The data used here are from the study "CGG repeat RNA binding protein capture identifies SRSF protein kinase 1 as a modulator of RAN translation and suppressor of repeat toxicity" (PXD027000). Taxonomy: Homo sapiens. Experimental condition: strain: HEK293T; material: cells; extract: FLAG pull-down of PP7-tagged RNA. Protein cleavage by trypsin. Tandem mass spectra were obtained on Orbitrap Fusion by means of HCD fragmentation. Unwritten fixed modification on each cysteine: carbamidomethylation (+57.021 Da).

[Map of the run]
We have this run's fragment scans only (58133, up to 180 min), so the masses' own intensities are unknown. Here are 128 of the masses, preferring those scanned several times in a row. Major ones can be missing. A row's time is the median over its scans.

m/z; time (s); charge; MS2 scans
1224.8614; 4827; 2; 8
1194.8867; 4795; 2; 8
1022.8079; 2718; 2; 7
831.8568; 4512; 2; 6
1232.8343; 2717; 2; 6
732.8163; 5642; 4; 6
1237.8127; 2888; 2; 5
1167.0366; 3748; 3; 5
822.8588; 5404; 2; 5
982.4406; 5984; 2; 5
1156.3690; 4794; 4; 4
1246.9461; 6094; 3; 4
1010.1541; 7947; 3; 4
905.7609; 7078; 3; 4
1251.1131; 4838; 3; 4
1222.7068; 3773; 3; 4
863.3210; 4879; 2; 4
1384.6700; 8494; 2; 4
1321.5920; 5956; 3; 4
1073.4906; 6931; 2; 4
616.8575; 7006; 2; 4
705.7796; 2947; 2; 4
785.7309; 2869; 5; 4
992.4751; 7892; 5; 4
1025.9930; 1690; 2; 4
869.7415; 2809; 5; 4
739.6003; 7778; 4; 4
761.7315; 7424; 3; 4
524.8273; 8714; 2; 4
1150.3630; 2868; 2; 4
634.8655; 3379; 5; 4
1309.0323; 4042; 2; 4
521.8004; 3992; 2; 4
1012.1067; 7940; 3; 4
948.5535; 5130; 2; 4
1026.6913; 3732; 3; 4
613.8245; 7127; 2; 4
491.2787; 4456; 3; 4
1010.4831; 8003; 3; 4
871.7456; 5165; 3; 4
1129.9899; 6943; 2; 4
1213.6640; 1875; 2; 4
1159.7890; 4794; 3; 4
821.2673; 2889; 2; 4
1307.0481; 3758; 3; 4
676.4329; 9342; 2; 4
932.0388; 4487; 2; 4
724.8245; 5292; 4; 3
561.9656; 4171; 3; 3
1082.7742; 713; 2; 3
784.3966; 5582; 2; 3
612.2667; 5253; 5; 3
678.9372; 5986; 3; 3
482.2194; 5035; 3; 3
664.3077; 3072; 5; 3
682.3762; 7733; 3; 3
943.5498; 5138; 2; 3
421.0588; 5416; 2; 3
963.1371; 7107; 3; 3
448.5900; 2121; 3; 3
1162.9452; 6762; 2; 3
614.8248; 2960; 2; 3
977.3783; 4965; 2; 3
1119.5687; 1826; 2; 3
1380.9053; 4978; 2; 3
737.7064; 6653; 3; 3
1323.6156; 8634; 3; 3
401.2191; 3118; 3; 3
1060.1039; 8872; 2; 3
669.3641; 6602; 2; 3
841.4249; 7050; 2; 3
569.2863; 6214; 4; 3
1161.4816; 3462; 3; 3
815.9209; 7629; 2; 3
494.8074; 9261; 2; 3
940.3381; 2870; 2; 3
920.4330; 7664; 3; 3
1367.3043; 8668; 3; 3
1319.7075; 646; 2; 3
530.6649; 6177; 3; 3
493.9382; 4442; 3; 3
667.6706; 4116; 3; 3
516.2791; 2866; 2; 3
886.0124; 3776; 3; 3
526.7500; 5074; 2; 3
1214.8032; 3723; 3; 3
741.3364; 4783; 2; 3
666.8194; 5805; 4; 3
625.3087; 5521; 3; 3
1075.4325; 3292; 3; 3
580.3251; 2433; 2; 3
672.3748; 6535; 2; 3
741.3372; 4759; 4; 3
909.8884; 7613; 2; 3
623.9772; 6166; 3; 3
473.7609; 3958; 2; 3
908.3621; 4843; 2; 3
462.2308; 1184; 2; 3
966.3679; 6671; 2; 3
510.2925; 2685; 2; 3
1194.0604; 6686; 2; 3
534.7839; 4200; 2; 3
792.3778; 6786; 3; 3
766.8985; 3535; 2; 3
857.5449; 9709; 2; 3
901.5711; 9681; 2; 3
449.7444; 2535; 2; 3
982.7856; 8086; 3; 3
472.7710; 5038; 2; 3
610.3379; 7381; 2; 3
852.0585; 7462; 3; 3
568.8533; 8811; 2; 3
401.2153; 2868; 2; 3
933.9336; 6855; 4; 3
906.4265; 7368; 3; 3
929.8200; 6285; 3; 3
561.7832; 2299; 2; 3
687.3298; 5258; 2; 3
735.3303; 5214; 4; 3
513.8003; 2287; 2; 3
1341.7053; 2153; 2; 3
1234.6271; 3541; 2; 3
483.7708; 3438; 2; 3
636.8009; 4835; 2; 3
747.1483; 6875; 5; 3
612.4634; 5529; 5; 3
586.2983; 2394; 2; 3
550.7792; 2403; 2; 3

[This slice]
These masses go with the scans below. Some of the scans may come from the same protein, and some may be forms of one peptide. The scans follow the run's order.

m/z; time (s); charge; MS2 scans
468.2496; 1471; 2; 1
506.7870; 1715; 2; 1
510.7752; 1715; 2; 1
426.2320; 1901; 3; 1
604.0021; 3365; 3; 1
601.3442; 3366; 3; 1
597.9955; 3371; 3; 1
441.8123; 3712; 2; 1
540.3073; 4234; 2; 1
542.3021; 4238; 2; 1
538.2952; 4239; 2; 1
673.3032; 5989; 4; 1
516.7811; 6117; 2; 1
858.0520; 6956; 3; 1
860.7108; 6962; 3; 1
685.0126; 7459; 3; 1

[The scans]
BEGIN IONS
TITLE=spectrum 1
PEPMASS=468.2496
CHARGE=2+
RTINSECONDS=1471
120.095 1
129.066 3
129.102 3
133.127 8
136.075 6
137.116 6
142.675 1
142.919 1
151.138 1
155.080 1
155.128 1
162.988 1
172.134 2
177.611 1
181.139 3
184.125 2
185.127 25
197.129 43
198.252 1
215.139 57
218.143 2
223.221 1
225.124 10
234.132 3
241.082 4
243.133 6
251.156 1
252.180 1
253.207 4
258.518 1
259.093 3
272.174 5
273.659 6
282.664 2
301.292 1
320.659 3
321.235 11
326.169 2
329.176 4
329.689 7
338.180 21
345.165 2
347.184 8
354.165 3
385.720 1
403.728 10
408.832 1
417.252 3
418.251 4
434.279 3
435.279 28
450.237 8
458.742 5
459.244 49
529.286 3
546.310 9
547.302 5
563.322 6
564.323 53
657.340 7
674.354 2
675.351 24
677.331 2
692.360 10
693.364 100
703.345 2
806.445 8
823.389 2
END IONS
Annotated peaks:
  185.127 y1+
  321.235 y2+
  435.279 y3+
  564.323 y4+
  282.664 y4++
  693.364 y5+
  347.184 y5++
  806.445 y6+
  403.728 y6++
  243.133 b2+
  418.251 y3-NH3+
  546.310 y4-H2O+
  547.302 y4-NH3+
  273.659 y4-H2O++
  675.351 y5-H2O+
  338.180 y5-H2O++
  225.124 b2-H2O+
  354.165 b3-H2O+
  215.139 a2+
  459.244 prec-H2O++
  241.082 internal EE-H2O
  259.093 internal EE
Call: ELEENK(+8.01)R(+10.01)
Confidence: 99%

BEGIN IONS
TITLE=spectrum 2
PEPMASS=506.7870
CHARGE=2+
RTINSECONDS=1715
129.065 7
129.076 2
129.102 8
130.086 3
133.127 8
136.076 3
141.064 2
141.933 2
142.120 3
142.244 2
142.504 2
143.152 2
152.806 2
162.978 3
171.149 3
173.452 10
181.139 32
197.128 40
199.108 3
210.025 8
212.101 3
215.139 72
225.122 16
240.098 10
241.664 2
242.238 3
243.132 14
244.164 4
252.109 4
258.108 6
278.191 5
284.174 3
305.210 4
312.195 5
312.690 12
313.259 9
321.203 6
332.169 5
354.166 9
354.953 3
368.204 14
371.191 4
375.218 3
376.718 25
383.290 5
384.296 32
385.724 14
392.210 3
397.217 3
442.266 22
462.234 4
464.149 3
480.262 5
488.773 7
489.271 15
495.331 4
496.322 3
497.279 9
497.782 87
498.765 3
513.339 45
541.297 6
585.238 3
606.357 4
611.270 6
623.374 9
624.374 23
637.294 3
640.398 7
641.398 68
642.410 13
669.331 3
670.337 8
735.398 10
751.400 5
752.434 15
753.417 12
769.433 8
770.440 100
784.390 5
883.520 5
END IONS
Annotated peaks:
  181.139 y1+
  313.259 y2+
  384.296 y3+
  513.339 y4+
  641.398 y5+
  321.203 y5++
  770.440 y6+
  385.724 y6++
  883.520 y7+
  442.266 y7++
  243.132 b2+
  495.331 y4-H2O+
  624.374 y5-NH3+
  312.195 y5-H2O++
  312.690 y5-NH3++
  752.434 y6-H2O+
  753.417 y6-NH3+
  376.718 y6-H2O++
  225.122 b2-H2O+
  354.166 b3-H2O+
  611.270 b5-H2O+
  215.139 a2+
  497.782 prec-H2O++
  240.098 internal EQ-H2O
  258.108 internal EQ
  371.191 internal LEQ
Call: ELEQEAK(+4.03)R(+6.02)
Confidence: 99%

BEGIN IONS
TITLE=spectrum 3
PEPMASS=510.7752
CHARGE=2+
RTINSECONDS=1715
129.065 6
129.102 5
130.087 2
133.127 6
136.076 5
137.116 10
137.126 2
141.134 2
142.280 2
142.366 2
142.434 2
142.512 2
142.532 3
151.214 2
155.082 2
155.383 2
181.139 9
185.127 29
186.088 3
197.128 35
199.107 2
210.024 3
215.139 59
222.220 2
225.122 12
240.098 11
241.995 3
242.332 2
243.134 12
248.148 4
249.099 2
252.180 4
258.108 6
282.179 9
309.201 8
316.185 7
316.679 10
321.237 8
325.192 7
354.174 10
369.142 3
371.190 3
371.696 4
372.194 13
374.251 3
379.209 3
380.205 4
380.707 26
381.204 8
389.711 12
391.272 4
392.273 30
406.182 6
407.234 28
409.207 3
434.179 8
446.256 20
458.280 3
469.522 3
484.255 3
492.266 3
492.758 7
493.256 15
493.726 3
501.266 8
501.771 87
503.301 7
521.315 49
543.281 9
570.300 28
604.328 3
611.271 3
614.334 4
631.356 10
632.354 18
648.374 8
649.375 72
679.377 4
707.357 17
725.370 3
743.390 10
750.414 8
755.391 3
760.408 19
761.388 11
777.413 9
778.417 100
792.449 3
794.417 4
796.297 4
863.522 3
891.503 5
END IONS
Against scan 2, the neutral mass is about 7.98 Da heavier. Shared peaks include that scan's b2+. Shifted by that mass, divided by the ion's charge: that scan's y2+ to 321.237, y3+ to 392.273, y4+ to 521.315, y5+ to 649.375, y5++ to 325.192.
Annotated peaks:
  185.127 y1+
  321.237 y2+
  392.273 y3+
  521.315 y4+
  649.375 y5+
  325.192 y5++
  778.417 y6+
  389.711 y6++
  891.503 y7+
  446.256 y7++
  243.134 b2+
  503.301 y4-H2O+
  632.354 y5-NH3+
  316.185 y5-H2O++
  316.679 y5-NH3++
  760.408 y6-H2O+
  761.388 y6-NH3+
  380.707 y6-H2O++
  381.204 y6-NH3++
  225.122 b2-H2O+
  611.271 b5-H2O+
  215.139 a2+
  501.771 prec-H2O++
  240.098 internal EQ-H2O
  258.108 internal EQ
  371.190 internal LEQ
Call: ELEQEAK(+8.01)R(+10.01)
Confidence: 99%

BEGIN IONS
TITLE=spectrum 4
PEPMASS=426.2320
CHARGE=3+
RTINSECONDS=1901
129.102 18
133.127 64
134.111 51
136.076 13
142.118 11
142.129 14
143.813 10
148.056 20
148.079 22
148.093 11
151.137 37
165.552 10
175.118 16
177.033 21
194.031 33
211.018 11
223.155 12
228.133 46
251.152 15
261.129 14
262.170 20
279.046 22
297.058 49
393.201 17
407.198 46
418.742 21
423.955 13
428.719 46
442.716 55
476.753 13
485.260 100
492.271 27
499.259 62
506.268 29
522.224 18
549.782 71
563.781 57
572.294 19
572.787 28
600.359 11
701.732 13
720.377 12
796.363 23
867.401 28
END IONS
Annotated peaks:
  151.137 y1+
  407.198 b3+
  522.224 b4+
  442.716 b7++
  499.259 b8++
  563.781 b9++
  133.127 y1-H2O+
  134.111 y1-NH3+
  262.170 y2-H2O+
  261.129 b2-NH3+
  796.363 b6-NH3+
  867.401 b7-NH3+
Call: DR(+6.02)EDR(+6.02)EALEK(+4.03)
Confidence: 99%

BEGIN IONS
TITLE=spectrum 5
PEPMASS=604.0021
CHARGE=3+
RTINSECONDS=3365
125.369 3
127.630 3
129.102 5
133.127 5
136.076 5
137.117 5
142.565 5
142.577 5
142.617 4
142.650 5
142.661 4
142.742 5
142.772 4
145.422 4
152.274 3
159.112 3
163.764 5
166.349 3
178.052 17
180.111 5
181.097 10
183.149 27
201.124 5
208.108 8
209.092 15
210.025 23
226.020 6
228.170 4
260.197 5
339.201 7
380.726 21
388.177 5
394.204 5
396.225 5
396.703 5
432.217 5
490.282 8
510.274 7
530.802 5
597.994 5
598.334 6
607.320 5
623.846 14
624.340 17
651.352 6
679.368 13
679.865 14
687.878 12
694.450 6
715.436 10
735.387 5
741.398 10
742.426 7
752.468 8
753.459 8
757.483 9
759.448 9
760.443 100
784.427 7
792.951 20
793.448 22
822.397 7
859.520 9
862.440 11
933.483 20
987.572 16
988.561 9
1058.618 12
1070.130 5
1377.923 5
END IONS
Annotated peaks:
  760.443 y6+
  380.726 y6++
  859.520 y7+
  987.572 y9+
  1058.618 y10+
  623.846 y12++
  687.878 y13++
  792.951 y15++
  651.352 b6+
  137.117 y1-H2O+
  742.426 y6-H2O+
  679.368 y13-NH3++
  784.427 y15-NH3++
  208.108 b2-H2O+
  209.092 b2-NH3+
  862.440 b9-H2O+
  933.483 b10-H2O+
  597.994 prec-H2O+++
  598.334 prec-NH3+++
  339.201 internal PIQ
  624.340 internal PPIQST
  679.865 y13-NH3++ 13C
  793.448 y15++ 13C
Call: QPPIQSTAGAVPVR(+10.01)NEK(+8.01)
Confidence: 99%

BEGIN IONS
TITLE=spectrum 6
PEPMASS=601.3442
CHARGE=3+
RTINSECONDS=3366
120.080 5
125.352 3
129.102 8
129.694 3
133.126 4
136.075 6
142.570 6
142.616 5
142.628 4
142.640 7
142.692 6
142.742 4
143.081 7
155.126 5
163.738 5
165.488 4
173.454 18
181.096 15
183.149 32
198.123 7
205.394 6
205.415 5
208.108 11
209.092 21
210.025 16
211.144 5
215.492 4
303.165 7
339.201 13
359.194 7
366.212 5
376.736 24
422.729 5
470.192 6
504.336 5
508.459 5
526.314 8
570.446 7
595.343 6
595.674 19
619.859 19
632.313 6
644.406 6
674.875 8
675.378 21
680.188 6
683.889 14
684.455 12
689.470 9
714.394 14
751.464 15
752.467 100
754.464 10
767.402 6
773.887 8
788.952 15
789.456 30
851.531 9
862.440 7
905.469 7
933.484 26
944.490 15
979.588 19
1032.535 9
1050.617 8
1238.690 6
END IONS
Against scan 5, the neutral mass is about 7.97 Da lighter. Moved by the same mass, divided by the ion's charge: that scan's y6+ to 752.467, y6++ to 376.736, y7+ to 851.531, y9+ to 979.588, y12++ to 619.859.
Annotated peaks:
  752.467 y6+
  376.736 y6++
  851.531 y7+
  979.588 y9+
  1050.617 y10+
  1238.690 y12+
  619.859 y12++
  683.889 y13++
  788.952 y15++
  133.126 y1-H2O+
  674.875 y13-H2O++
  675.378 y13-NH3++
  208.108 b2-H2O+
  209.092 b2-NH3+
  862.440 b9-H2O+
  933.484 b10-H2O+
  1032.535 b11-H2O+
  198.123 a2+
  595.343 prec-H2O+++
  595.674 prec-NH3+++
  183.149 internal PI-CO
  211.144 internal PI
  339.201 internal PIQ
Call: QPPIQSTAGAVPVR(+6.02)NEK(+4.03)
Confidence: 90%

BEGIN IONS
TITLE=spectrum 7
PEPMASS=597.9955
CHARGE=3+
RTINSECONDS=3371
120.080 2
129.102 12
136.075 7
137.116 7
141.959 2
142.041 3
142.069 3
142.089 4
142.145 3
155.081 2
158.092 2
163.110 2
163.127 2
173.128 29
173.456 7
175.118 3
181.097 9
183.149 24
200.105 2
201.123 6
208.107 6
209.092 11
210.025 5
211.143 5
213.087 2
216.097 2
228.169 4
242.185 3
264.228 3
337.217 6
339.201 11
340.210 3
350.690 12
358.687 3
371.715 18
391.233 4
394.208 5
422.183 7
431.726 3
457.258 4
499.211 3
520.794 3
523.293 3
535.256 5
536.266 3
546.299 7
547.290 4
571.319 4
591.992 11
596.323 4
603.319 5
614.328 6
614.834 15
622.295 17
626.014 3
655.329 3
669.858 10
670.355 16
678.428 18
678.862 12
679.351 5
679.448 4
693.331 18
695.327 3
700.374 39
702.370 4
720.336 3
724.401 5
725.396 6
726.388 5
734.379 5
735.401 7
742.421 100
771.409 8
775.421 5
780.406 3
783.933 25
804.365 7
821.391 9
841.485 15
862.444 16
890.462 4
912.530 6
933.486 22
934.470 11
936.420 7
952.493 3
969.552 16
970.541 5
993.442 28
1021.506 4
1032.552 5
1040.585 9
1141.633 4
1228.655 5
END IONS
Against scan 6, this peptide measures about 10.05 Da lighter. Shifted by that mass, divided by the ion's charge: that scan's y6+ to 742.421, y6++ to 371.715, y7+ to 841.485, y9+ to 969.552, y10+ to 1040.585.
Annotated peaks:
  546.299 y4+
  742.421 y6+
  371.715 y6++
  841.485 y7+
  912.530 y8+
  969.552 y9+
  1040.585 y10+
  520.794 y10++
  1141.633 y11+
  571.319 y11++
  1228.655 y12+
  614.834 y12++
  678.862 y13++
  735.401 y14++
  783.933 y15++
  129.102 y1-H2O+
  724.401 y6-H2O+
  725.396 y6-NH3+
  669.858 y13-H2O++
  670.355 y13-NH3++
  775.421 y15-NH3++
  208.107 b2-H2O+
  209.092 b2-NH3+
  547.290 b5-NH3+
  734.379 b7-H2O+
  862.444 b9-H2O+
  933.486 b10-H2O+
  934.470 b10-NH3+
  1032.552 b11-H2O+
  591.992 prec-H2O+++
  183.149 internal PI-CO
  200.105 internal AGA
  211.143 internal PI
  216.097 internal QS
  339.201 internal PIQ
Call: QPPIQSTAGAVPVRNEK
Confidence: 99%

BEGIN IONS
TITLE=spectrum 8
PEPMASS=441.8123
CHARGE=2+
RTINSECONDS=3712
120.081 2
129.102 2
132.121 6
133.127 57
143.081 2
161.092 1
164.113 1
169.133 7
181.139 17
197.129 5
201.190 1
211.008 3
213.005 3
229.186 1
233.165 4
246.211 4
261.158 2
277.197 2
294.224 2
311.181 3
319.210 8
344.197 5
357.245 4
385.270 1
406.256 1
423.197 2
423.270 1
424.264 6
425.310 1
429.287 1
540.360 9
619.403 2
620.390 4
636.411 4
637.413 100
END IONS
Annotated peaks:
  181.139 y1+
  294.224 y2+
  540.360 y4+
  637.413 y5+
  319.210 y5++
  385.270 y6++
  246.211 b2+
  164.113 y1-NH3+
  277.197 y2-NH3+
  424.264 y3-NH3+
  620.390 y5-NH3+
  229.186 b2-NH3+
  425.310 b4-NH3+
  169.133 internal PV-CO
  197.129 internal PV
  233.165 internal FI-CO
  261.158 internal FI
  344.197 internal PVF
  120.081 F immonium
Call: LK(+4.03)PVFIR(+6.02)
Confidence: 99%

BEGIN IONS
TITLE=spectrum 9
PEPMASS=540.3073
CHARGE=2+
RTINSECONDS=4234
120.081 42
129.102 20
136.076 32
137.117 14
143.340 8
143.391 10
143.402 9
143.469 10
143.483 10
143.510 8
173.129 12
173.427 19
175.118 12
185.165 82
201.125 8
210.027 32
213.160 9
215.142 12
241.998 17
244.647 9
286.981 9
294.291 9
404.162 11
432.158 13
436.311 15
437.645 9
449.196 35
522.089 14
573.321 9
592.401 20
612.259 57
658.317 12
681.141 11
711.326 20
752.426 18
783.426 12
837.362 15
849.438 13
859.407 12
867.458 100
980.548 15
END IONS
Annotated peaks:
  436.311 y4+
  592.401 y6+
  752.426 y7+
  867.458 y8+
  980.548 y9+
  213.160 b2+
  849.438 y8-H2O+
  185.165 a2+
  432.158 internal DCGV
Call: VIDCGVLATK(+4.03)
Confidence: 99%

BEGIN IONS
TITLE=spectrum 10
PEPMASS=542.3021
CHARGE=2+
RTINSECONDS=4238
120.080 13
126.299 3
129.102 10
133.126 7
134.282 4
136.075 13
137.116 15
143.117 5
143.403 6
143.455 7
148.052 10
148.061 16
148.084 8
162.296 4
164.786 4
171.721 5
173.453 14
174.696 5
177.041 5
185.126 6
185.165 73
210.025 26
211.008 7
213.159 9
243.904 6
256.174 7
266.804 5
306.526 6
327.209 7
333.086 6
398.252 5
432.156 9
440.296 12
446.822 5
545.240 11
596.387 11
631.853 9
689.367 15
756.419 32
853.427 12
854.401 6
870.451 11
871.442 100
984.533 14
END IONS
Against scan 9, this peptide measures about 3.99 Da heavier. Recurring here: that scan's b2+. Moved by the same mass: that scan's y4+ to 440.296, y6+ to 596.387, y7+ to 756.419, y8+ to 871.442, y9+ to 984.533.
Annotated peaks:
  256.174 y2+
  327.209 y3+
  440.296 y4+
  596.387 y6+
  756.419 y7+
  871.442 y8+
  984.533 y9+
  213.159 b2+
  545.240 b5+
  137.116 y1-H2O+
  853.427 y8-H2O+
  185.165 a2+
  333.086 internal DCG
  432.156 internal DCGV
Call: VIDCGVLATK(+8.01)
Confidence: 99%

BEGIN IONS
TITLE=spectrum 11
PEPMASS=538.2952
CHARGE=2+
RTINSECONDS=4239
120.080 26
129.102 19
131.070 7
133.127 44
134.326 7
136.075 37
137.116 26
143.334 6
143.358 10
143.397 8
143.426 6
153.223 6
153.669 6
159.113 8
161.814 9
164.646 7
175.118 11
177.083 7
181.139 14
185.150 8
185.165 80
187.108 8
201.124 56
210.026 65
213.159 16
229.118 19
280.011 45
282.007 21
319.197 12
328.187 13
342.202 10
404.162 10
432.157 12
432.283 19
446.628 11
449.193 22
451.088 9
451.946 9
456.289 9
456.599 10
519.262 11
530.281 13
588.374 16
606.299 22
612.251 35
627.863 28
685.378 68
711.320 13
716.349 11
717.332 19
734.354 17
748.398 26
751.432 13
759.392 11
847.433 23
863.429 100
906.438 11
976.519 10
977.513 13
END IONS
Against scan 9, this peptide measures about 4.02 Da lighter. Shared peaks include that scan's b2+. Shifted by that mass: that scan's y4+ to 432.283, y6+ to 588.374, y7+ to 748.398, y8+ to 863.429, y9+ to 976.519.
Annotated peaks:
  319.197 y3+
  432.283 y4+
  588.374 y6+
  748.398 y7+
  863.429 y8+
  976.519 y9+
  213.159 b2+
  328.187 b3+
  129.102 y1-H2O+
  185.165 a2+
  432.157 internal DCGV
Call: VIDCGVLATK
Confidence: 99%

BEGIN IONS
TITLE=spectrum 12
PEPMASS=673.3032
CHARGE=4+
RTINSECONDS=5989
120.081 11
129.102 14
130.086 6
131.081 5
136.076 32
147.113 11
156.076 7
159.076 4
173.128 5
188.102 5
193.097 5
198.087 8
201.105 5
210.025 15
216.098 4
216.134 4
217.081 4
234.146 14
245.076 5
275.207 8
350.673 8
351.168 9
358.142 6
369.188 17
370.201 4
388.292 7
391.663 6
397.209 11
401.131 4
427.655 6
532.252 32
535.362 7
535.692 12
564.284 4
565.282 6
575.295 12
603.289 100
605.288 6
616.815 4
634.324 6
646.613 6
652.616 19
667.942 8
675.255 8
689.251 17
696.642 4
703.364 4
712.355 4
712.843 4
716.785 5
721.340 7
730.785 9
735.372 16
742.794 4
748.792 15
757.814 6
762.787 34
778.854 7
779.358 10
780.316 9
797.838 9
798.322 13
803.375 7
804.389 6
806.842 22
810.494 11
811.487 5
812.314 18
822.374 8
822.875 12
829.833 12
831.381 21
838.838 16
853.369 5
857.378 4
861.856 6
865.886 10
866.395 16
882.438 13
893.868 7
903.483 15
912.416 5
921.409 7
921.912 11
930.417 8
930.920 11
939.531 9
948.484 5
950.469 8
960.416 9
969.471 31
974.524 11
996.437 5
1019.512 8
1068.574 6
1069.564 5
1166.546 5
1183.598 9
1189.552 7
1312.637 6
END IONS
Annotated peaks:
  147.113 y1+
  275.207 y2+
  388.292 y3+
  535.362 y4+
  810.494 y6+
  939.531 y7+
  1068.574 y8+
  1183.598 y9+
  1312.637 y10+
  721.340 y11++
  778.854 y12++
  822.374 y13++
  865.886 y14++
  930.417 y15++
  696.642 y17+++
  369.188 b3+
  532.252 b4+
  603.289 b5+
  350.673 b6++
  831.381 b7+
  960.416 b8+
  129.102 y1-H2O+
  130.086 y1-NH3+
  712.843 y11-NH3++
  857.378 y14-NH3++
  921.409 y15-H2O++
  921.912 y15-NH3++
  575.295 a5+
  358.142 internal PME
  120.081 F immonium
  136.076 Y immonium
  779.358 y12++ 13C
  822.875 y13++ 13C
  866.395 y14++ 13C
  930.920 y15++ 13C
Call: RPDYAPMESSDEEDEEFQFIKK
Confidence: 99%

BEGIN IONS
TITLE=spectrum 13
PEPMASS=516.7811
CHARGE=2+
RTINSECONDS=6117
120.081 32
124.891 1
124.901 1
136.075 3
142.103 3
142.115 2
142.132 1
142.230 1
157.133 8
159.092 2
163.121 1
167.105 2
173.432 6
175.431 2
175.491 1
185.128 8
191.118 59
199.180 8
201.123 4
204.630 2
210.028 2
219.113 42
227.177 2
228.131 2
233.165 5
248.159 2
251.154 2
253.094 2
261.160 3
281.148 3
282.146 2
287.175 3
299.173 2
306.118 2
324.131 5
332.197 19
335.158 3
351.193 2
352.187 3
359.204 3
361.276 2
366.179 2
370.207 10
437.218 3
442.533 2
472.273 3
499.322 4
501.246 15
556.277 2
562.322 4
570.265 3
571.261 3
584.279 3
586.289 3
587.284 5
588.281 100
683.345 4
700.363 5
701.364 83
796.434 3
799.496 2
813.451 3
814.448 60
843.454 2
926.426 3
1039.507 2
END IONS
Annotated peaks:
  185.128 y1+
  299.173 y2+
  370.207 y3+
  501.246 y4+
  588.281 y5+
  701.364 y6+
  814.448 y7+
  219.113 b2+
  332.197 b3+
  282.146 y2-NH3+
  570.265 y5-H2O+
  796.434 y7-H2O+
  191.118 a2+
  199.180 internal LL-CO
  201.123 internal LS
  227.177 internal LL
  233.165 internal FL-CO
  261.160 internal FL
  120.081 F immonium
Call: AFLLSMANR(+10.01)
Confidence: 99%

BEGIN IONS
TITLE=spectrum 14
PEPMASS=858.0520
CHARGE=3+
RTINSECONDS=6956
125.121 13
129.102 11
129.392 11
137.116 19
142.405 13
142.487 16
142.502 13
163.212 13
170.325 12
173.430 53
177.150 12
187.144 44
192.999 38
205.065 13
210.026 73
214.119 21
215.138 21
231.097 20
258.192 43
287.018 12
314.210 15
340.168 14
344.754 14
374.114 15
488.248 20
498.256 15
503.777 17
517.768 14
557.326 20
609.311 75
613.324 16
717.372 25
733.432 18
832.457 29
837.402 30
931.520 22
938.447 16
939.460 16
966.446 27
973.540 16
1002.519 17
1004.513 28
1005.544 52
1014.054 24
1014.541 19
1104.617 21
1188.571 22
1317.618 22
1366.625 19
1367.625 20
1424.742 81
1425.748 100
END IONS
Annotated peaks:
  1188.571 y9+
  1317.618 y10+
  609.311 b5+
  837.402 b7+
  966.446 b8+
  938.447 a8+
Call: R(+6.02)PDYAPMESSDEEDEEFQFIK(+4.03)
Confidence: 85%
Alternatives: none of these - 15%

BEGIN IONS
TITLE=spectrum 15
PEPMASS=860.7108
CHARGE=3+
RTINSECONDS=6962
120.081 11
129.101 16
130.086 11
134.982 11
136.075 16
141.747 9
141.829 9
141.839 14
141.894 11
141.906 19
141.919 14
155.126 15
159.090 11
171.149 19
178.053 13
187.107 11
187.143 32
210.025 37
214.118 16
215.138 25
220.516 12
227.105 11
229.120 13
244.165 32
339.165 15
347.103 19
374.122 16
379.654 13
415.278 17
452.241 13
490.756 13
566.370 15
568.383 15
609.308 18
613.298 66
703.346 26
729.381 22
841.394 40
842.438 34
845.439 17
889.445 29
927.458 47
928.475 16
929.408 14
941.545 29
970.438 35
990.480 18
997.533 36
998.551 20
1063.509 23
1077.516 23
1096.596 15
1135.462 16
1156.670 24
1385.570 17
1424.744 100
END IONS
Annotated peaks:
  155.126 y1+
  415.278 y3+
  1063.509 y8+
  613.298 b5+
  841.394 b7+
  970.438 b8+
  120.081 F immonium
  136.075 Y immonium
Call: R(+10.01)PDYAPMESSDEEDEEFQFIK(+8.01)
Confidence: 80%
Alternatives: none of these - 20%

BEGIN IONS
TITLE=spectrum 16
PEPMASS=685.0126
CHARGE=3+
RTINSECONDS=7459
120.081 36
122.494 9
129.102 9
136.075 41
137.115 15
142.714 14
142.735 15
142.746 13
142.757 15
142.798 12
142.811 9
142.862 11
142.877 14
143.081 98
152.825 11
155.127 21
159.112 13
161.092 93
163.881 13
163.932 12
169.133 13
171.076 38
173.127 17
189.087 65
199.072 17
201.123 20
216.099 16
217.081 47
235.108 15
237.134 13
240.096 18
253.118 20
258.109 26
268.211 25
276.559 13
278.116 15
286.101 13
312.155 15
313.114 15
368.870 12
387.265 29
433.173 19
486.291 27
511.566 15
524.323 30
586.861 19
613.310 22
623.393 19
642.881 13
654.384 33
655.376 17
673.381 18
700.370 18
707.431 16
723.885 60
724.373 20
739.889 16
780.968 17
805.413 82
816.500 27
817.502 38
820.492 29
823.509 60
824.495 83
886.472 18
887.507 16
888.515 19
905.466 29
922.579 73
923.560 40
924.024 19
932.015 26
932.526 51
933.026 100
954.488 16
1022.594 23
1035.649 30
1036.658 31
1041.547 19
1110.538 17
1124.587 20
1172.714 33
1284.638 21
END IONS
Annotated peaks:
  155.127 y1+
  268.211 y2+
  886.472 y7+
  1022.594 y8+
  723.885 y12++
  805.413 y13++
  905.466 y15++
  137.115 y1-H2O+
  313.114 b4-H2O+
  216.099 a3+
  120.081 F immonium
  136.075 Y immonium
Call: GGESIYGGYFK(+8.01)DENFILK(+8.01)
Confidence: 85%
Alternatives: none of these - 15%

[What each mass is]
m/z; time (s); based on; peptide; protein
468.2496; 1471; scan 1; ELEENK(+8.01)R(+10.01); MFAP1
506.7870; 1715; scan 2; ELEQEAK(+4.03)R(+6.02); MFAP1
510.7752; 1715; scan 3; ELEQEAK(+8.01)R(+10.01); MFAP1
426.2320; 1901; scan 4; DR(+6.02)EDR(+6.02)EALEK(+4.03); MFAP1
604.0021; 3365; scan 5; QPPIQSTAGAVPVR(+10.01)NEK(+8.01); MFAP1
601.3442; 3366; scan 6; QPPIQSTAGAVPVR(+6.02)NEK(+4.03); MFAP1
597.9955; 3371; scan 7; QPPIQSTAGAVPVRNEK; MFAP1
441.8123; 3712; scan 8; LK(+4.03)PVFIR(+6.02); MFAP1
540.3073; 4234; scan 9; VIDCGVLATK(+4.03); NKTR
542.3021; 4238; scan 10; VIDCGVLATK(+8.01); NKTR
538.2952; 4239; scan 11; VIDCGVLATK; NKTR
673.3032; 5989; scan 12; RPDYAPMESSDEEDEEFQFIKK; MFAP1
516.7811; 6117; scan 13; AFLLSMANR(+10.01); NKTR
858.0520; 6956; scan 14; R(+6.02)PDYAPMESSDEEDEEFQFIK(+4.03); MFAP1
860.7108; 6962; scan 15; R(+10.01)PDYAPMESSDEEDEEFQFIK(+8.01) (uncertain); MFAP1, if the peptide is right
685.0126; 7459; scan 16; GGESIYGGYFK(+8.01)DENFILK(+8.01); NKTR

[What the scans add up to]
- Scans 1, 2, 3, 4, 5, 6, 7, 8, 12 and 14: 7 peptides of Microfibrillar-associated protein 1 (MFAP1, P55081). These scans cover residues 10-26, 44-65, 199-205, 224-231, 251-257 and 290-299 of its 439 residues. Scan 15 may belong here too.
- Scans 9, 10, 11, 13 and 16: 3 peptides of NK-tumor recognition protein (NKTR, P30414). These scans cover residues 85-102, 106-114 and 170-179 of its 1462 residues.